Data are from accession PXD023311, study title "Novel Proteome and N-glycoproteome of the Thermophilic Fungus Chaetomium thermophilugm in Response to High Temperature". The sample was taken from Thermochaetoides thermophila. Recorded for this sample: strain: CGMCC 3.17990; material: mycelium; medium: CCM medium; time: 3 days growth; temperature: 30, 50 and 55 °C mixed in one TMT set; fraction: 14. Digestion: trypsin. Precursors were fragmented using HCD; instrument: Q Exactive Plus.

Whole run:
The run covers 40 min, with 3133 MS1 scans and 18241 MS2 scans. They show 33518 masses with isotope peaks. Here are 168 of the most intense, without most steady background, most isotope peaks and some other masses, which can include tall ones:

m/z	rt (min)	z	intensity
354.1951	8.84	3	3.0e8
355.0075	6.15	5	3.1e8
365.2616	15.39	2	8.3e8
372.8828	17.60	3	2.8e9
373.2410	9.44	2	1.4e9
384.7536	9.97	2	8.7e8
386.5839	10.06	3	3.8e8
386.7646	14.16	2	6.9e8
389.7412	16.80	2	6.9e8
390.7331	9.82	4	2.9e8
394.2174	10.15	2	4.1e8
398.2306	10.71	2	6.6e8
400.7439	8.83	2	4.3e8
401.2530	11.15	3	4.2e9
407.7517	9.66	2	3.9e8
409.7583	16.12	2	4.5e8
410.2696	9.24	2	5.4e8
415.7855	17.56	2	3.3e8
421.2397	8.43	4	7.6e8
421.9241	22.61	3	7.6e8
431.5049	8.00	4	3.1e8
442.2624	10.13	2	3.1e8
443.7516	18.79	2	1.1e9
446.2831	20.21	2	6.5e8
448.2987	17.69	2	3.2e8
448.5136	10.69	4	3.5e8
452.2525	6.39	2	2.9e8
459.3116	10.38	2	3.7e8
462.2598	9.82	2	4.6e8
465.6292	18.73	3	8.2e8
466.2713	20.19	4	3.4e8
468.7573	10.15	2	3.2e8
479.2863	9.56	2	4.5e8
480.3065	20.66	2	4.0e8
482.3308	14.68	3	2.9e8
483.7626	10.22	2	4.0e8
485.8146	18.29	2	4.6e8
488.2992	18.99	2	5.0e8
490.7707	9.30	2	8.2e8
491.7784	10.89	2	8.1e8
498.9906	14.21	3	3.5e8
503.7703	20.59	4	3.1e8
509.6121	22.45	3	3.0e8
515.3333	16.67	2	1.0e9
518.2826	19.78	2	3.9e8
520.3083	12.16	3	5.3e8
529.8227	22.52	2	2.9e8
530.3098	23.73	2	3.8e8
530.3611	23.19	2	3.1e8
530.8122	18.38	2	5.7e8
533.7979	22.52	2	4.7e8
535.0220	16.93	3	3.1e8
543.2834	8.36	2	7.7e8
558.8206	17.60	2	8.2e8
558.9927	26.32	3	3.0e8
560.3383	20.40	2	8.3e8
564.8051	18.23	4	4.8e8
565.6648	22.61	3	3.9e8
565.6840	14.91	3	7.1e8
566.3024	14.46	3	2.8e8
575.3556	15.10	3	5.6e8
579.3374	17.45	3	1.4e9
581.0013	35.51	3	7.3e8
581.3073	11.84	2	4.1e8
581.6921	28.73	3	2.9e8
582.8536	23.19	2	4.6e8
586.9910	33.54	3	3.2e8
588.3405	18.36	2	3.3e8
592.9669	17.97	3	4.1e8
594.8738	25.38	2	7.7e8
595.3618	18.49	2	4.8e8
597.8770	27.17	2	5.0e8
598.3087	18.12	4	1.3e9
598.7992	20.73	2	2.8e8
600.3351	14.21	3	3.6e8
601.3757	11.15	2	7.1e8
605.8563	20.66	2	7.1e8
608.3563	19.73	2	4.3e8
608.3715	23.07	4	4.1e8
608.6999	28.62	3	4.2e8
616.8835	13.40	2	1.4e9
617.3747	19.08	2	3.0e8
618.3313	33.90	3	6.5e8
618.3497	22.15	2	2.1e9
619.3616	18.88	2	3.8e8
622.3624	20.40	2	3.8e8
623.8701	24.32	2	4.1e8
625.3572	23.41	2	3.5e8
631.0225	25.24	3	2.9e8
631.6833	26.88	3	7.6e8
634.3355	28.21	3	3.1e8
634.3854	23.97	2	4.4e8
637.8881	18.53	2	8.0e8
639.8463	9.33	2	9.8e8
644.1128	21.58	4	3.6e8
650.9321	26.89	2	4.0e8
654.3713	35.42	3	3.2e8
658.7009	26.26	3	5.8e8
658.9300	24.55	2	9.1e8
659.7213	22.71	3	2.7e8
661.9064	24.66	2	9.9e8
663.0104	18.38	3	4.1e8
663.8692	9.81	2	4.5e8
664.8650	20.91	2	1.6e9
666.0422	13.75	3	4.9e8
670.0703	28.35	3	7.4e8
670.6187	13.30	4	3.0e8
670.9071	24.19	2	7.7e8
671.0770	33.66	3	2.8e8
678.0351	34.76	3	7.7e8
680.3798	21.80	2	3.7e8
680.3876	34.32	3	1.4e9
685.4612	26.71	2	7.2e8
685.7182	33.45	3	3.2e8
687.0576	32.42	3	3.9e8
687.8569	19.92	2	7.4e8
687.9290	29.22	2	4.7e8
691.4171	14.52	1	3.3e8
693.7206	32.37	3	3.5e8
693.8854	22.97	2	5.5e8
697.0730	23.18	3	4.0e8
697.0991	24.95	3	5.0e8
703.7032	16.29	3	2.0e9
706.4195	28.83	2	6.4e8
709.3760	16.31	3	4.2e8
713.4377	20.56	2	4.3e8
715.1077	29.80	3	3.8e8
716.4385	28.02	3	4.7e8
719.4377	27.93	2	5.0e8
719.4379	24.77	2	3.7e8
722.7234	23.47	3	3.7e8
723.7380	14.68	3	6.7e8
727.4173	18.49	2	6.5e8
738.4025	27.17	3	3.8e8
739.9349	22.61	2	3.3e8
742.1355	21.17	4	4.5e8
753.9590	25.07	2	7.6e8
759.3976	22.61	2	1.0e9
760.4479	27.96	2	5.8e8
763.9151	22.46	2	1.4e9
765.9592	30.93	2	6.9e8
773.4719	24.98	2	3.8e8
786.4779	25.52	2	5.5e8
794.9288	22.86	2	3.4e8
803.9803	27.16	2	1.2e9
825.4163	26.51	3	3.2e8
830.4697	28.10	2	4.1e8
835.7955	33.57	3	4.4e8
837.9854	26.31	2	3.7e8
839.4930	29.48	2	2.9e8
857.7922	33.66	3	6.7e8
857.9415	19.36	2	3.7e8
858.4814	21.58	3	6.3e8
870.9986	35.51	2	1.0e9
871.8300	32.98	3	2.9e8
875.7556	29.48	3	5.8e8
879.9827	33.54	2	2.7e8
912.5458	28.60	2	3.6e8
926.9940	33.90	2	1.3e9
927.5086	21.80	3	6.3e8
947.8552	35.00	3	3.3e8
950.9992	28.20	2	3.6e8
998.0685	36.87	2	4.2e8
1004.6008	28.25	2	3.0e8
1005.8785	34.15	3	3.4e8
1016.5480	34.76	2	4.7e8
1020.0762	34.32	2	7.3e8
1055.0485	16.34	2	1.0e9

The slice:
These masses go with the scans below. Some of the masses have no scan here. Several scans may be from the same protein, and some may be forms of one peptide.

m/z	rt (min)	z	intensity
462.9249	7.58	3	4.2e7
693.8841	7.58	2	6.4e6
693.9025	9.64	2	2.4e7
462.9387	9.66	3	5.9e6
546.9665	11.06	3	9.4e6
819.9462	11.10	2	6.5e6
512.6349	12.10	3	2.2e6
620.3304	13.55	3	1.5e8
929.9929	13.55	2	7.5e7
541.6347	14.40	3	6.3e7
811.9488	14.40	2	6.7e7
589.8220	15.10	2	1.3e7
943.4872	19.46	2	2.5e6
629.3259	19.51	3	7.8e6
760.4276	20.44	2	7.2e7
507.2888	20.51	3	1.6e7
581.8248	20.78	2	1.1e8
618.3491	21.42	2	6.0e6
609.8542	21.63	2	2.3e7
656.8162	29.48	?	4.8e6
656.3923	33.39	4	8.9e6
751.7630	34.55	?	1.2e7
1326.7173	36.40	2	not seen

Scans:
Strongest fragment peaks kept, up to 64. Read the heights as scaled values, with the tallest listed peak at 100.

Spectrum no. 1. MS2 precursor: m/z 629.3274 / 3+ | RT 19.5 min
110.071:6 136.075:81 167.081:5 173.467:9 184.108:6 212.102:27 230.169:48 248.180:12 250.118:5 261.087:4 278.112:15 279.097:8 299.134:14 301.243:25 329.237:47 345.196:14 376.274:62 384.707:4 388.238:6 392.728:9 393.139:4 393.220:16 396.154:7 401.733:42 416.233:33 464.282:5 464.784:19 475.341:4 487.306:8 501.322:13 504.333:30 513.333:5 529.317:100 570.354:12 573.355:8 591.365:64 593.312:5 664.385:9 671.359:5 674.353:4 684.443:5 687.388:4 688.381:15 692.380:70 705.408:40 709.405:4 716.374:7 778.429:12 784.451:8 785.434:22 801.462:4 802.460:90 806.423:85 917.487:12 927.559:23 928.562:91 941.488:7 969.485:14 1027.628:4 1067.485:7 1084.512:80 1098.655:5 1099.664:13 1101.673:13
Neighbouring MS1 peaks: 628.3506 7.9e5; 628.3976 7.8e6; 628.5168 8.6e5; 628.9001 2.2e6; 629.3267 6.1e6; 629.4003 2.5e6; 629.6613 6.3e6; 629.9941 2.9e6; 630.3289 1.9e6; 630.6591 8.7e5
What each peak is: 376.274: y1 +K(tmt) | 504.333: y2 +Q | 591.365: y3 +S | 705.408: y4 +N | 802.460: y5 +P | 401.733: y5^2 | 917.487: y6 +D | 345.196: b1 +(tmt)-D | 416.233: b2 +A | 529.317: b3 +L | 692.380: b4 +Y | 806.423: b5 +N | 969.485: b6 +Y | 1084.512: b7 +D | 487.306: y2-NH3 | 573.355: y3-H2O | 688.381: y4-NH3 | 784.451: y5-H2O | 785.434: y5-NH3 | 392.728: y5-H2O^2 | 393.220: y5-NH3^2 | 1067.485: b7-NH3 | 388.238: a2 | 501.322: a3 | 664.385: a4 | 778.429: a5 | 941.488: a6 | 184.108: int. PN-CO | 212.102: int. PN | 250.118: int. YN-CO | 278.112: int. YN | 279.097: int. YD | 299.134: int. PNS | 393.139: int. NYD | 136.075: immonium Y | 230.169: intact tag
Candidate: (tmt)-DALYNYDPNSQK(tmt) - 99%

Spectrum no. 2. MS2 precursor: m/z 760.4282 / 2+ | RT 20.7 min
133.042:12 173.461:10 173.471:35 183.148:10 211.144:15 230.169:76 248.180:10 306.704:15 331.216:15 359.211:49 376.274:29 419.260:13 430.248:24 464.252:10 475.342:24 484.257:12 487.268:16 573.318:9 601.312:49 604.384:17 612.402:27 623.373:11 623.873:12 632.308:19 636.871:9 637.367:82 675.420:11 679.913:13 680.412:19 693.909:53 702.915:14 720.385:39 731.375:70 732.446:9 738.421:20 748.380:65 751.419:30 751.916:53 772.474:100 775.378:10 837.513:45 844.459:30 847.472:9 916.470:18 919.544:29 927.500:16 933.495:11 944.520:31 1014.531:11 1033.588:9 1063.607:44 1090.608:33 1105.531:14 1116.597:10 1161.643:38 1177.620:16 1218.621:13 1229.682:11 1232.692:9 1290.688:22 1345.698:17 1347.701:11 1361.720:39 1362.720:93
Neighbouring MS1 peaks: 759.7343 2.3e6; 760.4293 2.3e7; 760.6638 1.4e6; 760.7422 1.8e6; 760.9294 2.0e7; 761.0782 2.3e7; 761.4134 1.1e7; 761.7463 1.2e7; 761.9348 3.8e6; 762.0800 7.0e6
What each peak is: 604.384: y3 +K(tmt)LD | 675.420: y4 +A | 772.474: y5 +P | 919.544: y6 +F | 1033.588: y7 +N | 1090.608: y8 +G | 1161.643: y9 +A | 359.211: b1 +(tmt)-E | 430.248: b2 +A | 487.268: b3 +G | 601.312: b4 +N | 748.380: b5 +F | 916.470: b7 +PA | 637.367: b8^2 +K(tmt) | 693.909: b9^2 +L | 331.216: a1 | 573.318: a4 | 720.385: a5 | 751.419: precursor-H2O^2 | 751.916: precursor-NH3^2 | 230.169: intact tag
Candidate: (tmt)-EAGNFPAK(tmt)LD - 99%
Another precursor seems to contribute: (tmt)-DADTVITC(cam)LPEPQHVK(tmt), charge 3, m/z 761.08; its peaks: 376.274: y1 | 475.342: y2 | 612.402: y3 | 632.308: b4 | 731.375: b5 | 837.513: y5 | 844.459: b6 | 1063.607: y7 | 1105.531: b8 | 1218.621: b9

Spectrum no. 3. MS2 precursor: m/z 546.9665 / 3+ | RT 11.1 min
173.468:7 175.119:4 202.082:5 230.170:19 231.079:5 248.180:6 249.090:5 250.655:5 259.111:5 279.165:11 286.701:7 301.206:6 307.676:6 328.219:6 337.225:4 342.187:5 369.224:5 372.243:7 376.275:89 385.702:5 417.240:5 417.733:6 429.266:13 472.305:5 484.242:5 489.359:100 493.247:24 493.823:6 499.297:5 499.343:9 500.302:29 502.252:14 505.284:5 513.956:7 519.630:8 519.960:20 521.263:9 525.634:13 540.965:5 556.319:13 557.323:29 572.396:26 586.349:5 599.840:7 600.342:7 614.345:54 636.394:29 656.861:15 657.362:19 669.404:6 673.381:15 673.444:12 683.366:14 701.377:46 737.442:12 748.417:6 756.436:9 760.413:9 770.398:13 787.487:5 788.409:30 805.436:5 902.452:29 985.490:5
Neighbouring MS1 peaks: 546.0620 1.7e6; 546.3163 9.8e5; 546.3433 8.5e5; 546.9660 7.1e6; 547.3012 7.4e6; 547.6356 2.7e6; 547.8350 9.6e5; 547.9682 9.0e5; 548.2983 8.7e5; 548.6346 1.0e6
What each peak is: 376.275: y1 +K(tmt) | 489.359: y2 +L | 636.394: y3 +M(ox) | 737.442: y4 +T | 369.224: y4^2 | 301.206: b1 +(tmt)-A | 372.243: b2 +A | 429.266: b3 +G | 500.302: b4 +A | 557.323: b5 +G | 614.345: b6 +G | 701.377: b7 +S | 788.409: b8 +S | 902.452: b9 +N | 572.396: y3-CH4SO | 673.444: y4-CH4SO | 337.225: y4-CH4SO^2 | 787.487: y5-CH4SO | 417.240: y5-H2O^2 | 417.733: y5-NH3^2 | 683.366: b7-H2O | 770.398: b8-H2O | 985.490: b10-H2O | 472.305: a4 | 586.349: a6 | 673.381: a7 | 760.413: a8 | 525.634: precursor-CH4SO^3 | 540.965: precursor-H2O^3 | 202.082: int. SN | 231.079: int. TM(ox)-H2O | 249.090: int. TM(ox) | 230.170: intact tag
Candidate: (tmt)-AAGAGGSSNTM(ox)LK(tmt) - 99%

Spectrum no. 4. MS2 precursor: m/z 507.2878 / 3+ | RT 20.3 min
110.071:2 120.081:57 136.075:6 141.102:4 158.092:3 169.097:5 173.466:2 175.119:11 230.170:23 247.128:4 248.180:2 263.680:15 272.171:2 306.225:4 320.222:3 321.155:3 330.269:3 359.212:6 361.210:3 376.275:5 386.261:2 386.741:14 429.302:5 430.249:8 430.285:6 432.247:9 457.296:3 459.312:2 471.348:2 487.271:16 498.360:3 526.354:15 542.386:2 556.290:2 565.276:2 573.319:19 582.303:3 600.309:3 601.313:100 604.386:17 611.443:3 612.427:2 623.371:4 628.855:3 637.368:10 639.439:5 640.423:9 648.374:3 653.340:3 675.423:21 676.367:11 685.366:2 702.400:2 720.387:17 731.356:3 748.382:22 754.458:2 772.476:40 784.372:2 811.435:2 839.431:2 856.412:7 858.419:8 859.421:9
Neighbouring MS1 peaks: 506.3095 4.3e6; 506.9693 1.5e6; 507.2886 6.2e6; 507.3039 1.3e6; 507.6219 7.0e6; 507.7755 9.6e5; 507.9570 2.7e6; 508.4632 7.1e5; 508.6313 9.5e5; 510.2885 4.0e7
The same neutral mass as scan 2, at another charge and at about the same time. Shared peaks include that scan's b2, b3, b4, b5, b8^2, y3, y4 and y5.
What each peak is: 247.128: y2 +LD | 604.386: y3 +K(tmt) | 675.423: y4 +A | 772.476: y5 +P | 386.741: y5^2 | 359.212: b1 +(tmt)-E | 430.249: b2 +A | 487.271: b3 +G | 601.313: b4 +N | 748.382: b5 +F | 637.368: b8^2 +PAK(tmt) | 754.458: y5-H2O | 731.356: b5-NH3 | 628.855: b8-NH3^2 | 573.319: a4 | 720.387: a5 | 141.102: int. PA-CO | 169.097: int. PA | 429.302: int. AK(tmt) | 471.348: int. K(tmt)L | 526.354: int. PAK(tmt) | 542.386: int. AK(tmt)L | 639.439: int. PAK(tmt)L | 120.081: immonium F | 230.170: intact tag
Candidate: (tmt)-EAGNFPAK(tmt)LD - 99%

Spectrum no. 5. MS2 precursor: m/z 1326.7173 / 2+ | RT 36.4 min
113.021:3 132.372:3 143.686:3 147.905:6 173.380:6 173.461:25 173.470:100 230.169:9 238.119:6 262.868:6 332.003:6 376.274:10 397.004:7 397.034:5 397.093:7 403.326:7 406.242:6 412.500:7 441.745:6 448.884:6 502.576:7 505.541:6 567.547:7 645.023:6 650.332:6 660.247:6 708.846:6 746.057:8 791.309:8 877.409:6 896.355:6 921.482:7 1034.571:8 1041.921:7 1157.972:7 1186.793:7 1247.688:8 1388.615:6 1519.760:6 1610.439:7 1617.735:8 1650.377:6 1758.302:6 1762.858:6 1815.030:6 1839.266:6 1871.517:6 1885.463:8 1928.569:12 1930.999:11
What each peak is: -
Candidate: unassigned

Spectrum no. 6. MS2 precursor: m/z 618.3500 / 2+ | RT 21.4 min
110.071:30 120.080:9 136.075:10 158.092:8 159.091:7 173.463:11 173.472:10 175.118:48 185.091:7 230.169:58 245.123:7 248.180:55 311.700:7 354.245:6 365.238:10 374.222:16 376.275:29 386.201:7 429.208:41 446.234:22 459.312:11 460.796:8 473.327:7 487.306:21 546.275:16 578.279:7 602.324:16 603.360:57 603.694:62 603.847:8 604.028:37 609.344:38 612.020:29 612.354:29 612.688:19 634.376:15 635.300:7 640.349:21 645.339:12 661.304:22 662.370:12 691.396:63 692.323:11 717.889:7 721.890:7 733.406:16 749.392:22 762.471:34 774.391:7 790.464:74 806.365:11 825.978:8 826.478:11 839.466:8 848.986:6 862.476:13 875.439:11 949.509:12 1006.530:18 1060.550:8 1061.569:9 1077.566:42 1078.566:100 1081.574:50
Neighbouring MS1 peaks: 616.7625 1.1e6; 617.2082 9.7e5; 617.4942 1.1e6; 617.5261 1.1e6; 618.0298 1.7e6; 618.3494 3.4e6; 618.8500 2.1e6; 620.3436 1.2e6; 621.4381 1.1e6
What each peak is: 175.118: y1 +R | 446.234: y4 +PSS | 602.324: y6 +GV | 749.392: y7 +F | 862.476: y8 +I | 949.509: y9 +S | 374.222: b2 +(tmt)-GS | 487.306: b3 +I | 634.376: b4 +F | 691.396: b5 +G | 790.464: b6 +V | 158.092: y1-NH3 | 245.123: y2-NH3 | 429.208: y4-NH3 | 459.312: a3 | 762.471: a6 | 609.344: precursor-H2O^2 | 120.080: immonium F | 230.169: intact tag
Candidate: (tmt)-GSIFGVPSSR - 99%

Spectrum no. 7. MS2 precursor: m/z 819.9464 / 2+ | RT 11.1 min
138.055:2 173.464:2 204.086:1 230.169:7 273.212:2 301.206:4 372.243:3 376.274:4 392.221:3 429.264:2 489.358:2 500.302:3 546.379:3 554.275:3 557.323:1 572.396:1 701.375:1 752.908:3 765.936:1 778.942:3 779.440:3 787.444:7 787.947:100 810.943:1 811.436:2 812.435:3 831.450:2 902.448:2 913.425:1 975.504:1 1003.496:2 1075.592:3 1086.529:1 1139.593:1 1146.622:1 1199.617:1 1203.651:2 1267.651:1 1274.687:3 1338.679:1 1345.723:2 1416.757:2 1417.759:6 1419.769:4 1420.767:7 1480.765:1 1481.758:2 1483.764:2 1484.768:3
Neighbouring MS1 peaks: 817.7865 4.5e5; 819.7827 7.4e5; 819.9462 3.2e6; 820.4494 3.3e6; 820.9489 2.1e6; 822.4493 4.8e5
Same neutral mass as scan 3, at another charge and at about the same time. Recurring here: that scan's b2, b3, b4, b5, b7, b9, y1 and y2.
What each peak is: 376.274: y1 +K(tmt) | 489.358: y2 +L | 1139.593: y9 | 1267.651: y11 +GA | 1338.679: y12 +A | 301.206: b1 +(tmt)-A | 372.243: b2 +A | 429.264: b3 +G | 500.302: b4 +A | 557.323: b5 +G | 701.375: b7 +GS | 902.448: b9 +SN | 1003.496: b10 +T | 572.396: y3-CH4SO | 1075.592: y9-CH4SO | 1146.622: y10-CH4SO | 1203.651: y11-CH4SO | 1274.687: y12-CH4SO | 1086.529: b11-CH4SO | 1199.617: b12-CH4SO | 273.212: a1 | 975.504: a10 | 787.947: precursor-CH4SO^2 | 810.943: precursor-H2O^2 | 811.436: precursor-NH3^2 | 230.169: intact tag
Candidate: (tmt)-AAGAGGSSNTM(ox)LK(tmt) - 99%

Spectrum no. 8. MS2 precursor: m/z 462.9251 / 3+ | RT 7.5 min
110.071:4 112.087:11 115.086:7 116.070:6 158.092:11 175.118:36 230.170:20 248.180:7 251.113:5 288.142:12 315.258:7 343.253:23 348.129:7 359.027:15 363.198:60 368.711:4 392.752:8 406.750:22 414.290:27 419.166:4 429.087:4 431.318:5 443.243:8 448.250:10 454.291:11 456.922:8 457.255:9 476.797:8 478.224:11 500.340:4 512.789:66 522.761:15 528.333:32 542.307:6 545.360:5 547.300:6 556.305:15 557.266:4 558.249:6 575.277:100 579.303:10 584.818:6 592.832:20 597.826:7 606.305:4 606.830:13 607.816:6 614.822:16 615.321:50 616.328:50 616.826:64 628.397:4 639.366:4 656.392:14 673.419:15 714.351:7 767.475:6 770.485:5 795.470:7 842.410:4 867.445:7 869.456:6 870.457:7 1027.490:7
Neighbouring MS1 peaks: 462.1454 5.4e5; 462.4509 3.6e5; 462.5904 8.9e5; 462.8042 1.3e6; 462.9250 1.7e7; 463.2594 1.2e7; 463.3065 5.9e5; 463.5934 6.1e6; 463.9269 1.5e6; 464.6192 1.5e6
What each peak is: 175.118: y1 +R | 363.198: y3 +ST | 478.224: y4 +N(deam) | 575.277: y5 +P | 288.142: y5^2 | 522.761: y9^2 | 343.253: b1 +(tmt)-L | 414.290: b2 +A | 528.333: b3 +N | 656.392: b4 +Q | 406.750: b5^2 +R | 512.789: b7^2 +PN(deam) | 556.305: b8^2 +S | 606.830: b9^2 +T | 158.092: y1-NH3 | 557.266: y5-H2O | 558.249: y5-NH3 | 714.351: y6-NH3 | 842.410: y7-NH3 | 1027.490: y9-NH3 | 639.366: b4-NH3 | 795.470: b5-NH3 | 547.300: b8-H2O^2 | 597.826: b9-H2O^2 | 315.258: a1 | 500.340: a3 | 628.397: a4 | 456.922: precursor-H2O^3 | 457.255: precursor-NH3^3 | 112.087: immonium R-NH3 | 230.170: intact tag
Candidate: (tmt)-LANQRPN(deam)STR - 99%

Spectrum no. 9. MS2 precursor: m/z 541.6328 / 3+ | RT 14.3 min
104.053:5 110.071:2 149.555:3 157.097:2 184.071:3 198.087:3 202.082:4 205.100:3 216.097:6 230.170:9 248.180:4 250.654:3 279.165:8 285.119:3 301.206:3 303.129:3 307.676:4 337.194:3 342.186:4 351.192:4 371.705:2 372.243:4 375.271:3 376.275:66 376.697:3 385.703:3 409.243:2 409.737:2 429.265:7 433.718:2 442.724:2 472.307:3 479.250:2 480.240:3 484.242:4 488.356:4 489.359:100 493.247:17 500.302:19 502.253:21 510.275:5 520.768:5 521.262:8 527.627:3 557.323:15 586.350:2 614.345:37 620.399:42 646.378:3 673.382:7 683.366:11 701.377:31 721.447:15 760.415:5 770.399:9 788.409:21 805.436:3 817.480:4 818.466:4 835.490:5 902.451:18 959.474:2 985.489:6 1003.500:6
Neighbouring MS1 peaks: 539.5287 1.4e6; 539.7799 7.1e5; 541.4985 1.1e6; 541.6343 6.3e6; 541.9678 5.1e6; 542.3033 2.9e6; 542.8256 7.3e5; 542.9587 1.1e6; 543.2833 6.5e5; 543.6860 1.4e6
Relative to scan 3, the neutral mass is about 16.00 Da lighter. The peaks in common include that scan's b4, b5, b6, b7, b8, b9, y1 and y2. Moved by the same mass: that scan's y3 to 620.399, y4 to 721.447.
What each peak is: 376.275: y1 +K(tmt) | 489.359: y2 +L | 620.399: y3 +M | 721.447: y4 +T | 835.490: y5 +N | 301.206: b1 +(tmt)-A | 372.243: b2 +A | 429.265: b3 +G | 500.302: b4 +A | 557.323: b5 +G | 614.345: b6 +G | 701.377: b7 +S | 788.409: b8 +S | 902.451: b9 +N | 1003.500: b10 +T | 817.480: y5-H2O | 818.466: y5-NH3 | 409.243: y5-H2O^2 | 409.737: y5-NH3^2 | 683.366: b7-H2O | 770.399: b8-H2O | 985.489: b10-H2O | 472.307: a4 | 586.350: a6 | 673.382: a7 | 760.415: a8 | 184.071: int. SN-H2O | 198.087: int. NT-H2O | 202.082: int. SN | 216.097: int. NT | 285.119: int. SNT-H2O | 303.129: int. SNT | 104.053: immonium M | 230.170: intact tag
Candidate: (tmt)-AAGAGGSSNTMLK(tmt) - 99%

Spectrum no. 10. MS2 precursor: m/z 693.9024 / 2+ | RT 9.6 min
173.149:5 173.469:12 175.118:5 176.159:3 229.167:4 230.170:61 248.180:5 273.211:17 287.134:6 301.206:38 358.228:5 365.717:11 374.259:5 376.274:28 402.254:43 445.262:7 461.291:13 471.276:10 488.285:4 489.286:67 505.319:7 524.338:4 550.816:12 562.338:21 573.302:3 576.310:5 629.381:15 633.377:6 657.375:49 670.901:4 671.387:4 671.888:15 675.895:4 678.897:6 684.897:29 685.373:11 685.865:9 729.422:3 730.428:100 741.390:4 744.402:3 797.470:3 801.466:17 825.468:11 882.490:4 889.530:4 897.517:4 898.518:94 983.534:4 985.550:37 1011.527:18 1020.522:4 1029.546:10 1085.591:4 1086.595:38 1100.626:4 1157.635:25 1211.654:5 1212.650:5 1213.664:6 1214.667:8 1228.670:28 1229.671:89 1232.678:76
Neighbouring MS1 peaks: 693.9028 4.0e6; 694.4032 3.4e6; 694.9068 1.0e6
What each peak is: 376.274: y1 +K(tmt) | 505.319: y2 +E | 562.338: y3 +G | 633.377: y4 +A | 730.428: y5 +P | 365.717: y5^2 | 801.466: y6 +A | 898.518: y7 +P | 985.550: y8 +S | 1086.595: y9 +T | 301.206: b1 +(tmt)-A | 402.254: b2 +T | 489.286: b3 +S | 657.375: b5 +PA | 825.468: b7 +PA | 882.490: b8 +G | 1011.527: b9 +E | 471.276: b3-H2O | 273.211: a1 | 374.259: a2 | 461.291: a3 | 629.381: a5 | 797.470: a7 | 983.534: a9 | 684.897: precursor-H2O^2 | 230.170: intact tag
Candidate: (tmt)-ATSPAPAGEK(tmt) - 99%

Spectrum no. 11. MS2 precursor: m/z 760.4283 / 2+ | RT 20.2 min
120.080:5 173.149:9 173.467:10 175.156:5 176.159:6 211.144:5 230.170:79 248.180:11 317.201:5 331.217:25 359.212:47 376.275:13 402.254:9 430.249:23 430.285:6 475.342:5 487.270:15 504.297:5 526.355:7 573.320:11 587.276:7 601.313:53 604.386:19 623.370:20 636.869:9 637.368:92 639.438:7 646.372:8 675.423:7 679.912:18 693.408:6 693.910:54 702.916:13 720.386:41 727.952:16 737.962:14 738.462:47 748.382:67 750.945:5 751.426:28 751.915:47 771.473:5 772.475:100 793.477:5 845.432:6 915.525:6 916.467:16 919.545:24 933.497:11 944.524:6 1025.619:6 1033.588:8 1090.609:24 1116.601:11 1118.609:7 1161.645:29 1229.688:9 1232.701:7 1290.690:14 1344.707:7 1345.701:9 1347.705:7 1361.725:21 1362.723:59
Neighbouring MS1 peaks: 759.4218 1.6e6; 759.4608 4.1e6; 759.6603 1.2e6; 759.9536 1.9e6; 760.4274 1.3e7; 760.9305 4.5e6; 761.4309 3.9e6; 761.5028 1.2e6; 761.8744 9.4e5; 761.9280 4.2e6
Same precursor as scan 2. Shared peaks include that scan's b9^2, y3, y4, y5, y6, y7, y8 and y9.
What each peak is: 604.386: y3 +K(tmt)LD | 675.423: y4 +A | 772.475: y5 +P | 919.545: y6 +F | 1033.588: y7 +N | 1090.609: y8 +G | 1161.645: y9 +A | 359.212: b1 +(tmt)-E | 430.249: b2 +A | 487.270: b3 +G | 601.313: b4 +N | 748.382: b5 +F | 845.432: b6 +P | 916.467: b7 +A | 637.368: b8^2 +K(tmt) | 693.910: b9^2 +L | 331.217: a1 | 402.254: a2 | 573.320: a4 | 720.386: a5 | 751.426: precursor-H2O^2 | 751.915: precursor-NH3^2 | 526.355: int. PAK(tmt) | 639.438: int. PAK(tmt)L | 120.080: immonium F | 230.170: intact tag
Candidate: (tmt)-EAGNFPAK(tmt)LD - 99%

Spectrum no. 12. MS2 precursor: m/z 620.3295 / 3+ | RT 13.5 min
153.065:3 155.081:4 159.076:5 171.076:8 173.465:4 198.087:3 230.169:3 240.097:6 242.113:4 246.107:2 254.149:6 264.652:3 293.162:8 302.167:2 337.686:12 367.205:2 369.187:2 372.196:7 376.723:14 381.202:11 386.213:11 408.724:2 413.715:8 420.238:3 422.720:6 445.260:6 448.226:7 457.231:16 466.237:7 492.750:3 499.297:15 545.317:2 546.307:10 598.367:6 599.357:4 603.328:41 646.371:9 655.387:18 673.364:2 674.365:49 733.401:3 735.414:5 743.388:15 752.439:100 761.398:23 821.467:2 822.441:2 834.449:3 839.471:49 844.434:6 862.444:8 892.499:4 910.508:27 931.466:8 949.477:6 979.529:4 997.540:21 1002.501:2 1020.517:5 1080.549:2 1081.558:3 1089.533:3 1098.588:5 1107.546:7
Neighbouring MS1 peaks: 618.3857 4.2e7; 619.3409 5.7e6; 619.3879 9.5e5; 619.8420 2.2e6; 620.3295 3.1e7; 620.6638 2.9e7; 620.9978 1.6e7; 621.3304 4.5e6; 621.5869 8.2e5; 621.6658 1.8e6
What each peak is: 386.213: y4 | 499.297: y5 +L | 598.367: y6 +V | 655.387: y7 +G | 752.439: y8 +P | 376.723: y8^2 | 839.471: y9 +S | 420.238: y9^2 | 910.508: y10 +A | 997.540: y11 +S | 1098.588: y12 +T | 743.388: y17^2 | 445.260: b3 +(tmt)-GSA | 546.307: b4 +T | 603.328: b5 +G | 674.365: b6 +A | 761.398: b7 +S | 862.444: b8 +T | 949.477: b9 +S | 1020.517: b10 +A | 1107.546: b11 +S | 369.187: y4-NH3 | 735.414: y8-NH3 | 821.467: y9-H2O | 822.441: y9-NH3 | 892.499: y10-H2O | 979.529: y11-H2O | 1081.558: y12-NH3 | 844.434: b8-H2O | 931.466: b9-H2O | 1002.501: b10-H2O | 1089.533: b11-H2O | 646.371: a6 | 733.401: a7 | 834.449: a8 | 155.081: int. PG | 159.076: int. SA | 242.113: int. SPG | 246.107: int. SAS | 254.149: int. PGV | 230.169: intact tag
Candidate: (tmt)-GSATGASTSASPGVLGGPR - 99%

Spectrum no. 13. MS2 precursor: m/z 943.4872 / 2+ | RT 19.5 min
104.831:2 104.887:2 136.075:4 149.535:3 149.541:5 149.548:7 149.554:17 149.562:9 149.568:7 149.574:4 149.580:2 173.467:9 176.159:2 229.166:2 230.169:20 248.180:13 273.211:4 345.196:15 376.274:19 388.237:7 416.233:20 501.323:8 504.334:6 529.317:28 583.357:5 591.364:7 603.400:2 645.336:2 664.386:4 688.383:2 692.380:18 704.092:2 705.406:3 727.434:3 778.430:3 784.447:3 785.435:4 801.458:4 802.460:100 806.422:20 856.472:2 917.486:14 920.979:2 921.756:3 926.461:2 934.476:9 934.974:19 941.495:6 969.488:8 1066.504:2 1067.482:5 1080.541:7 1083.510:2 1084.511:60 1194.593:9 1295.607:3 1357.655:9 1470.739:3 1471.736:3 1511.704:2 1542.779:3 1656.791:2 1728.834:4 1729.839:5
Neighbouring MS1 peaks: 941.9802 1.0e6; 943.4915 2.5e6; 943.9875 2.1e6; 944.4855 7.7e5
The same neutral mass as scan 1, in a different charge state and at about the same time. Shared peaks include scan 1's b6, b7, y1, y2, y3, y4, y5 and y6.
What each peak is: 376.274: y1 +K(tmt) | 504.334: y2 +Q | 591.364: y3 +S | 705.406: y4 +N | 802.460: y5 +P | 917.486: y6 +D | 1080.541: y7 +Y | 1194.593: y8 +N | 1357.655: y9 +Y | 1470.739: y10 +L | 345.196: b1 +(tmt)-D | 416.233: b2 +A | 529.317: b3 +L | 692.380: b4 +Y | 806.422: b5 +N | 969.488: b6 +Y | 1084.511: b7 +D | 1295.607: b9 +PN | 688.383: y4-NH3 | 784.447: y5-H2O | 785.435: y5-NH3 | 1066.504: b7-H2O | 1067.482: b7-NH3 | 388.237: a2 | 501.323: a3 | 664.386: a4 | 778.430: a5 | 941.495: a6 | 934.476: precursor-H2O^2 | 934.974: precursor-NH3^2 | 136.075: immonium Y | 230.169: intact tag | 1471.736: y10 iso1
Candidate: (tmt)-DALYNYDPNSQK(tmt) - 99%

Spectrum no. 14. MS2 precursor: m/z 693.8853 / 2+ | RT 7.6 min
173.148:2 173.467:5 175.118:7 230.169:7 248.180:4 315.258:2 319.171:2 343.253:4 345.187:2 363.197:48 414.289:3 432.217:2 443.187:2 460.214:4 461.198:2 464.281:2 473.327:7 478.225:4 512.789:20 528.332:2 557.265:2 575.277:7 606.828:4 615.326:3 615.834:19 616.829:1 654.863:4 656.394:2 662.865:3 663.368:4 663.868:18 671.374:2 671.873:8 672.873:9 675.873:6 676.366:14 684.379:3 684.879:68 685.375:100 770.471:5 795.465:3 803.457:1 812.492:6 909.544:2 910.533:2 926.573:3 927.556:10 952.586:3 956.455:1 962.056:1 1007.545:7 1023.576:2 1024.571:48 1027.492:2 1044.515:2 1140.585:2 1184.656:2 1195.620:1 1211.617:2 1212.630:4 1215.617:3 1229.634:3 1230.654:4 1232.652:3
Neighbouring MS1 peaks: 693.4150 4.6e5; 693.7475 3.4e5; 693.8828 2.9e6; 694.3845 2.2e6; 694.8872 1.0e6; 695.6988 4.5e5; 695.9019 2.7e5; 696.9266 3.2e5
Same neutral mass as scan 8, in a different charge state and at about the same time. The peaks in common include scan 8's b3, b4, b7^2, b9^2, y1, y3, y4 and y5.
What each peak is: 175.118: y1 +R | 363.197: y3 +ST | 478.225: y4 +N(deam) | 575.277: y5 +P | 1044.515: y9 | 343.253: b1 +(tmt)-L | 414.289: b2 +A | 528.332: b3 +N | 656.394: b4 +Q | 812.492: b5 +R | 909.544: b6 +P | 1024.571: b7 +N(deam) | 512.789: b7^2 | 606.828: b9^2 +ST | 345.187: y3-H2O | 460.214: y4-H2O | 461.198: y4-NH3 | 557.265: y5-H2O | 956.455: y8-NH3 | 1027.492: y9-NH3 | 795.465: b5-NH3 | 1007.545: b7-NH3 | 1195.620: b9-NH3 | 315.258: a1 | 684.879: precursor-H2O^2 | 685.375: precursor-NH3^2 | 230.169: intact tag
Candidate: (tmt)-LANQRPN(deam)STR - 99%

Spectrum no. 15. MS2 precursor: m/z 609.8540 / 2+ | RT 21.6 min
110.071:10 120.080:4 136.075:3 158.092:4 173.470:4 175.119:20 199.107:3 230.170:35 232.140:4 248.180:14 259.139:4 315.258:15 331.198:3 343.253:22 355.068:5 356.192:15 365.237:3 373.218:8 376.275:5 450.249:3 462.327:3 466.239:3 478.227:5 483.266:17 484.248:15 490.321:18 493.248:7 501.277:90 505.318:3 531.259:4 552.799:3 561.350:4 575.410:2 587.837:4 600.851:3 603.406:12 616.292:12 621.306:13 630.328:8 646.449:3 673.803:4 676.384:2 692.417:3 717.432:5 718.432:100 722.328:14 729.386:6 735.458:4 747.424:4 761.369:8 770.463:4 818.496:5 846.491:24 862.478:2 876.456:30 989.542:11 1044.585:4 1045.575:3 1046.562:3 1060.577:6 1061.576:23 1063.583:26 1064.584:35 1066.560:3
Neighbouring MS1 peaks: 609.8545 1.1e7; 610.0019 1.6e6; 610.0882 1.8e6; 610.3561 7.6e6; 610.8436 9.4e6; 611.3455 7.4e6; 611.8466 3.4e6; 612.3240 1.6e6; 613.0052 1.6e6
What each peak is: 175.119: y1 +R | 373.218: y3 +PT | 501.277: y4 +Q | 729.386: y6 +ID | 876.456: y7 +F | 343.253: b1 +(tmt)-I | 490.321: b2 +F | 603.406: b3 +I | 718.432: b4 +D | 846.491: b5 +Q | 1044.585: b7 +PT | 158.092: y1-NH3 | 259.139: y2-NH3 | 356.192: y3-NH3 | 483.266: y4-H2O | 484.248: y4-NH3 | 315.258: a1 | 462.327: a2 | 575.410: a3 | 818.496: a5 | 600.851: precursor-H2O^2 | 199.107: int. PT | 120.080: immonium F | 230.170: intact tag
Candidate: (tmt)-IFIDQPTR - 99%

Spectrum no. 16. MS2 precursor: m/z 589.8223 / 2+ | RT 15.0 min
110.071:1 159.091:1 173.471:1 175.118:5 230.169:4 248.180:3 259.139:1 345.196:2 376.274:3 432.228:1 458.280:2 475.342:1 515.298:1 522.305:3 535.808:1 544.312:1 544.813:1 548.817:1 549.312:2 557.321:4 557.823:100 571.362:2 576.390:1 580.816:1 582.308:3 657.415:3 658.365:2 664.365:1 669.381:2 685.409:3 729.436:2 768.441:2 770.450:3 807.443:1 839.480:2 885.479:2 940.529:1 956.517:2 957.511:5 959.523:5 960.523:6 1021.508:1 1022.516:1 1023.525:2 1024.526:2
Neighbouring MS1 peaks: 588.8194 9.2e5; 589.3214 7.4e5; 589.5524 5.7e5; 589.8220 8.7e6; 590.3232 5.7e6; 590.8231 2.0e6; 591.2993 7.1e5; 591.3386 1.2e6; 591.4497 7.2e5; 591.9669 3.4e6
What each peak is: 175.118: y1 +R | 345.196: b1 +(tmt)-D | 458.280: b2 +L | 571.362: b3 +I | 685.409: b4 +N | 259.139: y2-NH3 | 770.450: y7-CH4SO | 768.441: b5-CH4SO | 839.480: b6-CH4SO | 940.529: b7-CH4SO | 657.415: a4 | 557.823: precursor-CH4SO^2 | 580.816: precursor-H2O^2 | 230.169: intact tag
Candidate: (tmt)-DLINM(ox)ATR - 90%

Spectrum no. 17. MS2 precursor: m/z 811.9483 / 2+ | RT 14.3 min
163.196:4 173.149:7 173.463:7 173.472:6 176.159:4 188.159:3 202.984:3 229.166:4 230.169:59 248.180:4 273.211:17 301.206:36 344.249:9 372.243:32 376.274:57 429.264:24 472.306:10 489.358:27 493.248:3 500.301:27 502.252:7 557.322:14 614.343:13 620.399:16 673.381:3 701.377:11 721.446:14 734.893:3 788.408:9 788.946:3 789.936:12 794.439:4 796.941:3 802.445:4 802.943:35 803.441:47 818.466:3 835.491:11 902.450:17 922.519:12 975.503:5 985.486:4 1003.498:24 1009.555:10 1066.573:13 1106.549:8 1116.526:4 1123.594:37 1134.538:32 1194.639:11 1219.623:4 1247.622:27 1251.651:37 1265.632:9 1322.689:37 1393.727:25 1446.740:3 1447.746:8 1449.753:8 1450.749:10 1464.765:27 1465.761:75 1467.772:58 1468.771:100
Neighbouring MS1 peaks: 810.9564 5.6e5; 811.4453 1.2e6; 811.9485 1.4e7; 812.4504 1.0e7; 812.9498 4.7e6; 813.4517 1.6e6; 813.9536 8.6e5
The same neutral mass as scan 9, at another charge and at about the same time. Recurring here: that scan's b8, b9, b10, y1, y2, y3, y4 and y5.
What each peak is: 376.274: y1 +K(tmt) | 489.358: y2 +L | 620.399: y3 +M | 721.446: y4 +T | 835.491: y5 +N | 922.519: y6 +S | 1009.555: y7 +S | 1066.573: y8 +G | 1123.594: y9 +G | 1194.639: y10 +A | 1251.651: y11 +G | 1322.689: y12 +A | 301.206: b1 +(tmt)-A | 372.243: b2 +A | 429.264: b3 +G | 500.301: b4 +A | 557.322: b5 +G | 614.343: b6 +G | 701.377: b7 +S | 788.408: b8 +S | 902.450: b9 +N | 1003.498: b10 +T | 1134.538: b11 +M | 1247.622: b12 +L | 818.466: y5-NH3 | 985.486: b10-H2O | 1116.526: b11-H2O | 273.211: a1 | 344.249: a2 | 472.306: a4 | 673.381: a7 | 975.503: a10 | 1106.549: a11 | 1219.623: a12 | 802.943: precursor-H2O^2 | 803.441: precursor-NH3^2 | 230.169: intact tag
Candidate: (tmt)-AAGAGGSSNTMLK(tmt) - 99%

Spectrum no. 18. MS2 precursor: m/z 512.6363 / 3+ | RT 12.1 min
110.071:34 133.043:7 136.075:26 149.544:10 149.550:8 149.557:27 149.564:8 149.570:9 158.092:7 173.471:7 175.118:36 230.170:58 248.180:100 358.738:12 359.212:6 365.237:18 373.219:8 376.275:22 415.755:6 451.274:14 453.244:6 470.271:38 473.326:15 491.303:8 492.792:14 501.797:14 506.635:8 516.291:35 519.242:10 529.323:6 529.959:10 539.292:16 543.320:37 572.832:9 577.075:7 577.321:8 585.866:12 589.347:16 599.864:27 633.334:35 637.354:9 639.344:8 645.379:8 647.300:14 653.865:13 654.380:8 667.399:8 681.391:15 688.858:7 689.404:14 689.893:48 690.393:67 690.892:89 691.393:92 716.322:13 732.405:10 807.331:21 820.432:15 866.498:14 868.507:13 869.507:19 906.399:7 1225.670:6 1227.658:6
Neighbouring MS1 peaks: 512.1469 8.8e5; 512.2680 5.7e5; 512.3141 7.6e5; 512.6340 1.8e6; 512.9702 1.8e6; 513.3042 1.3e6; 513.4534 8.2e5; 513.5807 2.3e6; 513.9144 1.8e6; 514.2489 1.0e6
What each peak is: 175.118: y1 +R | 820.432: y7 | 589.347: y8^2 +K(tmt) | 359.212: b1 +(tmt)-E | 358.738: b2^2 +K(tmt) | 543.320: b6^2 | 599.864: b7^2 +L | 681.391: b8^2 +Y | 158.092: y1-NH3 | 506.635: precursor-H2O^3 | 136.075: immonium Y | 230.170: intact tag
Candidate: (tmt)-EK(tmt)PTGNLYR - 55%

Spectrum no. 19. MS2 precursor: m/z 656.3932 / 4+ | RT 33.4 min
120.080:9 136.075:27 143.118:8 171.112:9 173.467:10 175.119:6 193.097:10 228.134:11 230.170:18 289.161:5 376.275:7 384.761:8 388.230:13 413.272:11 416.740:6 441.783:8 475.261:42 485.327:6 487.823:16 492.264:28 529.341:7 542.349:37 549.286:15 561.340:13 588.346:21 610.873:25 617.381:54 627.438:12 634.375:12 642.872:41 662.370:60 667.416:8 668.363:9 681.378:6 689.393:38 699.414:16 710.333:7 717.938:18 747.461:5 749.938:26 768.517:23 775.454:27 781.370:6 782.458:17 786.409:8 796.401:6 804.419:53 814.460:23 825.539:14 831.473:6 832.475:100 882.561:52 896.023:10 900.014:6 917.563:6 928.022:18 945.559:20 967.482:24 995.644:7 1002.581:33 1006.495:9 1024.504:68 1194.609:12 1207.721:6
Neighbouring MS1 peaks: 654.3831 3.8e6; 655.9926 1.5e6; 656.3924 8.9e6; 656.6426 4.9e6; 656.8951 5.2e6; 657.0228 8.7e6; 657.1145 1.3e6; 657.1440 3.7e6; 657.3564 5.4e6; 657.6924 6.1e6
What each peak is: 376.275: y1 +K(tmt) | 617.381: y4 +PGS | 487.823: y5^2 +K(tmt) | 561.340: y6^2 +M(ox) | 642.872: y7^2 +Y | 699.414: y8^2 +I | 749.938: y9^2 +T | 814.460: y10^2 +E | 928.022: y13^2 +GGL | 485.327: b3 +(tmt)-LAA | 542.349: b4 +G | 768.517: b6 +IL | 825.539: b7 +G | 882.561: b8 +G | 995.644: b9 +L | 529.341: y6-CH4SO^2 | 610.873: y7-CH4SO^2 | 667.416: y8-CH4SO^2 | 717.938: y9-CH4SO^2 | 782.458: y10-CH4SO^2 | 896.023: y13-CH4SO^2 | 1207.721: b11-H2O | 228.134: int. LGG | 668.363: int. YM(ox)K(tmt) | 136.075: immonium Y | 230.170: intact tag
Candidate: (tmt)-LAAGILGGLETIYM(ox)K(tmt)PGSK(tmt) - 99%

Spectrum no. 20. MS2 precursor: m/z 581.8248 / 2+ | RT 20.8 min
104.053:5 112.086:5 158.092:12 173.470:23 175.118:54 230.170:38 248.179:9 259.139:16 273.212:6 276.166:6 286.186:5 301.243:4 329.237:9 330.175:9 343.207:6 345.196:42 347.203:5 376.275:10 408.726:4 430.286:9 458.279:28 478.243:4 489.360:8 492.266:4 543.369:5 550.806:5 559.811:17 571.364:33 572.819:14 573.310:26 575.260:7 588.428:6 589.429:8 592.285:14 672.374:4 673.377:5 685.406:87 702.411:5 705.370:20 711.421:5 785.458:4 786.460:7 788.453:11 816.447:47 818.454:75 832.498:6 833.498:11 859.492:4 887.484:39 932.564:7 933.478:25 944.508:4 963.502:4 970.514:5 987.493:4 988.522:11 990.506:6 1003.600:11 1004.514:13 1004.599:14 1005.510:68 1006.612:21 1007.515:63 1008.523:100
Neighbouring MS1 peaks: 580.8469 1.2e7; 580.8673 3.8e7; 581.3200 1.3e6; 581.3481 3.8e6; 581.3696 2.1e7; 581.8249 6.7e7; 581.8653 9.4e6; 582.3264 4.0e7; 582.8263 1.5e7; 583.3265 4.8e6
Compared with scan 16, this peptide measures about 16.00 Da lighter. Shared peaks include that scan's b1, b2, b3, b4 and y1.
What each peak is: 175.118: y1 +R | 276.166: y2 +T | 347.203: y3 +A | 478.243: y4 +M | 592.285: y5 +N | 705.370: y6 +I | 818.454: y7 +L | 345.196: b1 +(tmt)-D | 458.279: b2 +L | 571.364: b3 +I | 685.406: b4 +N | 816.447: b5 +M | 887.484: b6 +A | 988.522: b7 +T | 158.092: y1-NH3 | 259.139: y2-NH3 | 330.175: y3-NH3 | 575.260: y5-NH3 | 970.514: b7-H2O | 430.286: a2 | 543.369: a3 | 788.453: a5 | 859.492: a6 | 572.819: precursor-H2O^2 | 573.310: precursor-NH3^2 | 104.053: immonium M | 112.086: immonium R-NH3 | 230.170: intact tag
Candidate: (tmt)-DLINMATR - 99%

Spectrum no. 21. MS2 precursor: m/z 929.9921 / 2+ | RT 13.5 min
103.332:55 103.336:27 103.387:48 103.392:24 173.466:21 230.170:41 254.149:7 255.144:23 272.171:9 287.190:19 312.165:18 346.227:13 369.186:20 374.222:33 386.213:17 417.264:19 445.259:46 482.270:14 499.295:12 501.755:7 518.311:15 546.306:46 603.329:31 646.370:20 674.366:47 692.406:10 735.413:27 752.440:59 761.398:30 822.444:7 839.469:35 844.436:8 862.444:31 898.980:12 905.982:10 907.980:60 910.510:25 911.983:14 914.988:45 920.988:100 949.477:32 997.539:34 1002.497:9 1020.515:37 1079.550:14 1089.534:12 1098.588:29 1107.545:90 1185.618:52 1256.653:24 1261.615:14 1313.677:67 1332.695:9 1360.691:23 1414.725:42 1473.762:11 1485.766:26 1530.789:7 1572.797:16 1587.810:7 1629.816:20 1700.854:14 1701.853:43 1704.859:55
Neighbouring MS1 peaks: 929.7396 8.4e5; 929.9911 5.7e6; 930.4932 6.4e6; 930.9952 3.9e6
Same neutral mass as scan 12, at another charge and at about the same time. Shared peaks include scan 12's b11, y4, y5, y8, y9, y10, y11 and y12.
What each peak is: 272.171: y2 +PR | 386.213: y4 +GG | 499.295: y5 +L | 752.440: y8 +PGV | 839.469: y9 +S | 910.510: y10 +A | 997.539: y11 +S | 1098.588: y12 +T | 1185.618: y13 +S | 1256.653: y14 +A | 1313.677: y15 +G | 1414.725: y16 +T | 1485.766: y17 +A | 1572.797: y18 +S | 287.190: b1 +(tmt)-G | 374.222: b2 +S | 445.259: b3 +A | 546.306: b4 +T | 603.329: b5 +G | 674.366: b6 +A | 761.398: b7 +S | 862.444: b8 +T | 949.477: b9 +S | 1020.515: b10 +A | 1107.545: b11 +S | 1261.615: b13 +PG | 1360.691: b14 +V | 1473.762: b15 +L | 1530.789: b16 +G | 1587.810: b17 +G | 255.144: y2-NH3 | 312.165: y3-NH3 | 369.186: y4-NH3 | 482.270: y5-NH3 | 735.413: y8-NH3 | 822.444: y9-NH3 | 844.436: b8-H2O | 1002.497: b10-H2O | 1089.534: b11-H2O | 346.227: a2 | 417.264: a3 | 518.311: a4 | 646.370: a6 | 1079.550: a11 | 1332.695: a14 | 920.988: precursor-H2O^2 | 254.149: int. PGV | 230.170: intact tag
Candidate: (tmt)-GSATGASTSASPGVLGGPR - 99%

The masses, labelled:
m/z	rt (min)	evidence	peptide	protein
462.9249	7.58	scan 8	(tmt)-LANQRPN(deam)STR	Uncharacterized protein (G0SCD9)
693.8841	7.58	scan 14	(tmt)-LANQRPN(deam)STR	Uncharacterized protein (G0SCD9)
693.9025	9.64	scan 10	(tmt)-ATSPAPAGEK(tmt)	Uncharacterized protein (G0SCD9)
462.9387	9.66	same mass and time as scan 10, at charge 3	(tmt)-ATSPAPAGEK(tmt)	Uncharacterized protein (G0SCD9)
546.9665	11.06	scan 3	(tmt)-AAGAGGSSNTM(ox)LK(tmt)	Uncharacterized protein (G0SCD9)
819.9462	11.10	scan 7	(tmt)-AAGAGGSSNTM(ox)LK(tmt)	Uncharacterized protein (G0SCD9)
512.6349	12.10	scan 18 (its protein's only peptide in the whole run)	(tmt)-EK(tmt)PTGNLYR (uncertain)	Cell cycle control protein (G0S730), if the peptide is right (rests on one peptide)
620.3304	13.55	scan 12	(tmt)-GSATGASTSASPGVLGGPR	Uncharacterized protein (G0SCD9)
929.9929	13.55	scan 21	(tmt)-GSATGASTSASPGVLGGPR	Uncharacterized protein (G0SCD9)
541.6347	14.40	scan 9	(tmt)-AAGAGGSSNTMLK(tmt)	Uncharacterized protein (G0SCD9)
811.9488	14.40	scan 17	(tmt)-AAGAGGSSNTMLK(tmt)	Uncharacterized protein (G0SCD9)
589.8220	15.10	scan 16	(tmt)-DLINM(ox)ATR	rRNA 2'-O-methyltransferase fibrillarin (G0SGY2)
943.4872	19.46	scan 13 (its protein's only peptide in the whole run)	(tmt)-DALYNYDPNSQK(tmt)	COP9 signalosome complex subunit 5 (G0S6V1) (rests on one peptide)
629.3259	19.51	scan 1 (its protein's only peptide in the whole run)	(tmt)-DALYNYDPNSQK(tmt)	COP9 signalosome complex subunit 5 (G0S6V1) (rests on one peptide)
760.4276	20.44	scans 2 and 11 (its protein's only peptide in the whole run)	(tmt)-EAGNFPAK(tmt)LD	Cytochrome c oxidase subunit (G0RZE0) (rests on one peptide)
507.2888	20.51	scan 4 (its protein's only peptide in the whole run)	(tmt)-EAGNFPAK(tmt)LD	Cytochrome c oxidase subunit (G0RZE0) (rests on one peptide)
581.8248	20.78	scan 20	(tmt)-DLINMATR	rRNA 2'-O-methyltransferase fibrillarin (G0SGY2)
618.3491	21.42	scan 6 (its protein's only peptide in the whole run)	(tmt)-GSIFGVPSSR	Uncharacterized protein (G0S5W5) (rests on one peptide)
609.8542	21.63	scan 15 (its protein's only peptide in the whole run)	(tmt)-IFIDQPTR	Signal recognition particle 54 kDa protein (G0SD15) (rests on one peptide)
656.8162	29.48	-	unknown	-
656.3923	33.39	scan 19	(tmt)-LAAGILGGLETIYM(ox)K(tmt)PGSK(tmt)	rRNA 2'-O-methyltransferase fibrillarin (G0SGY2)
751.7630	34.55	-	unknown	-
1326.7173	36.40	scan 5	unknown	-

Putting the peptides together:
- Scans 3, 7, 8, 9, 10, 12, 14, 17 and 21: 4 peptides of Uncharacterized protein (CTHT_0056870, G0SCD9, Chaetomium thermophilum). These scans cover residues 6-34 and 60-82 of its 148 residues.
- Scans 16, 19 and 20: 2 peptides of rRNA 2'-O-methyltransferase fibrillarin (CTHT_0067980, G0SGY2, Chaetomium thermophilum). These scans cover residues 137-155 and 192-199 of its 313 residues.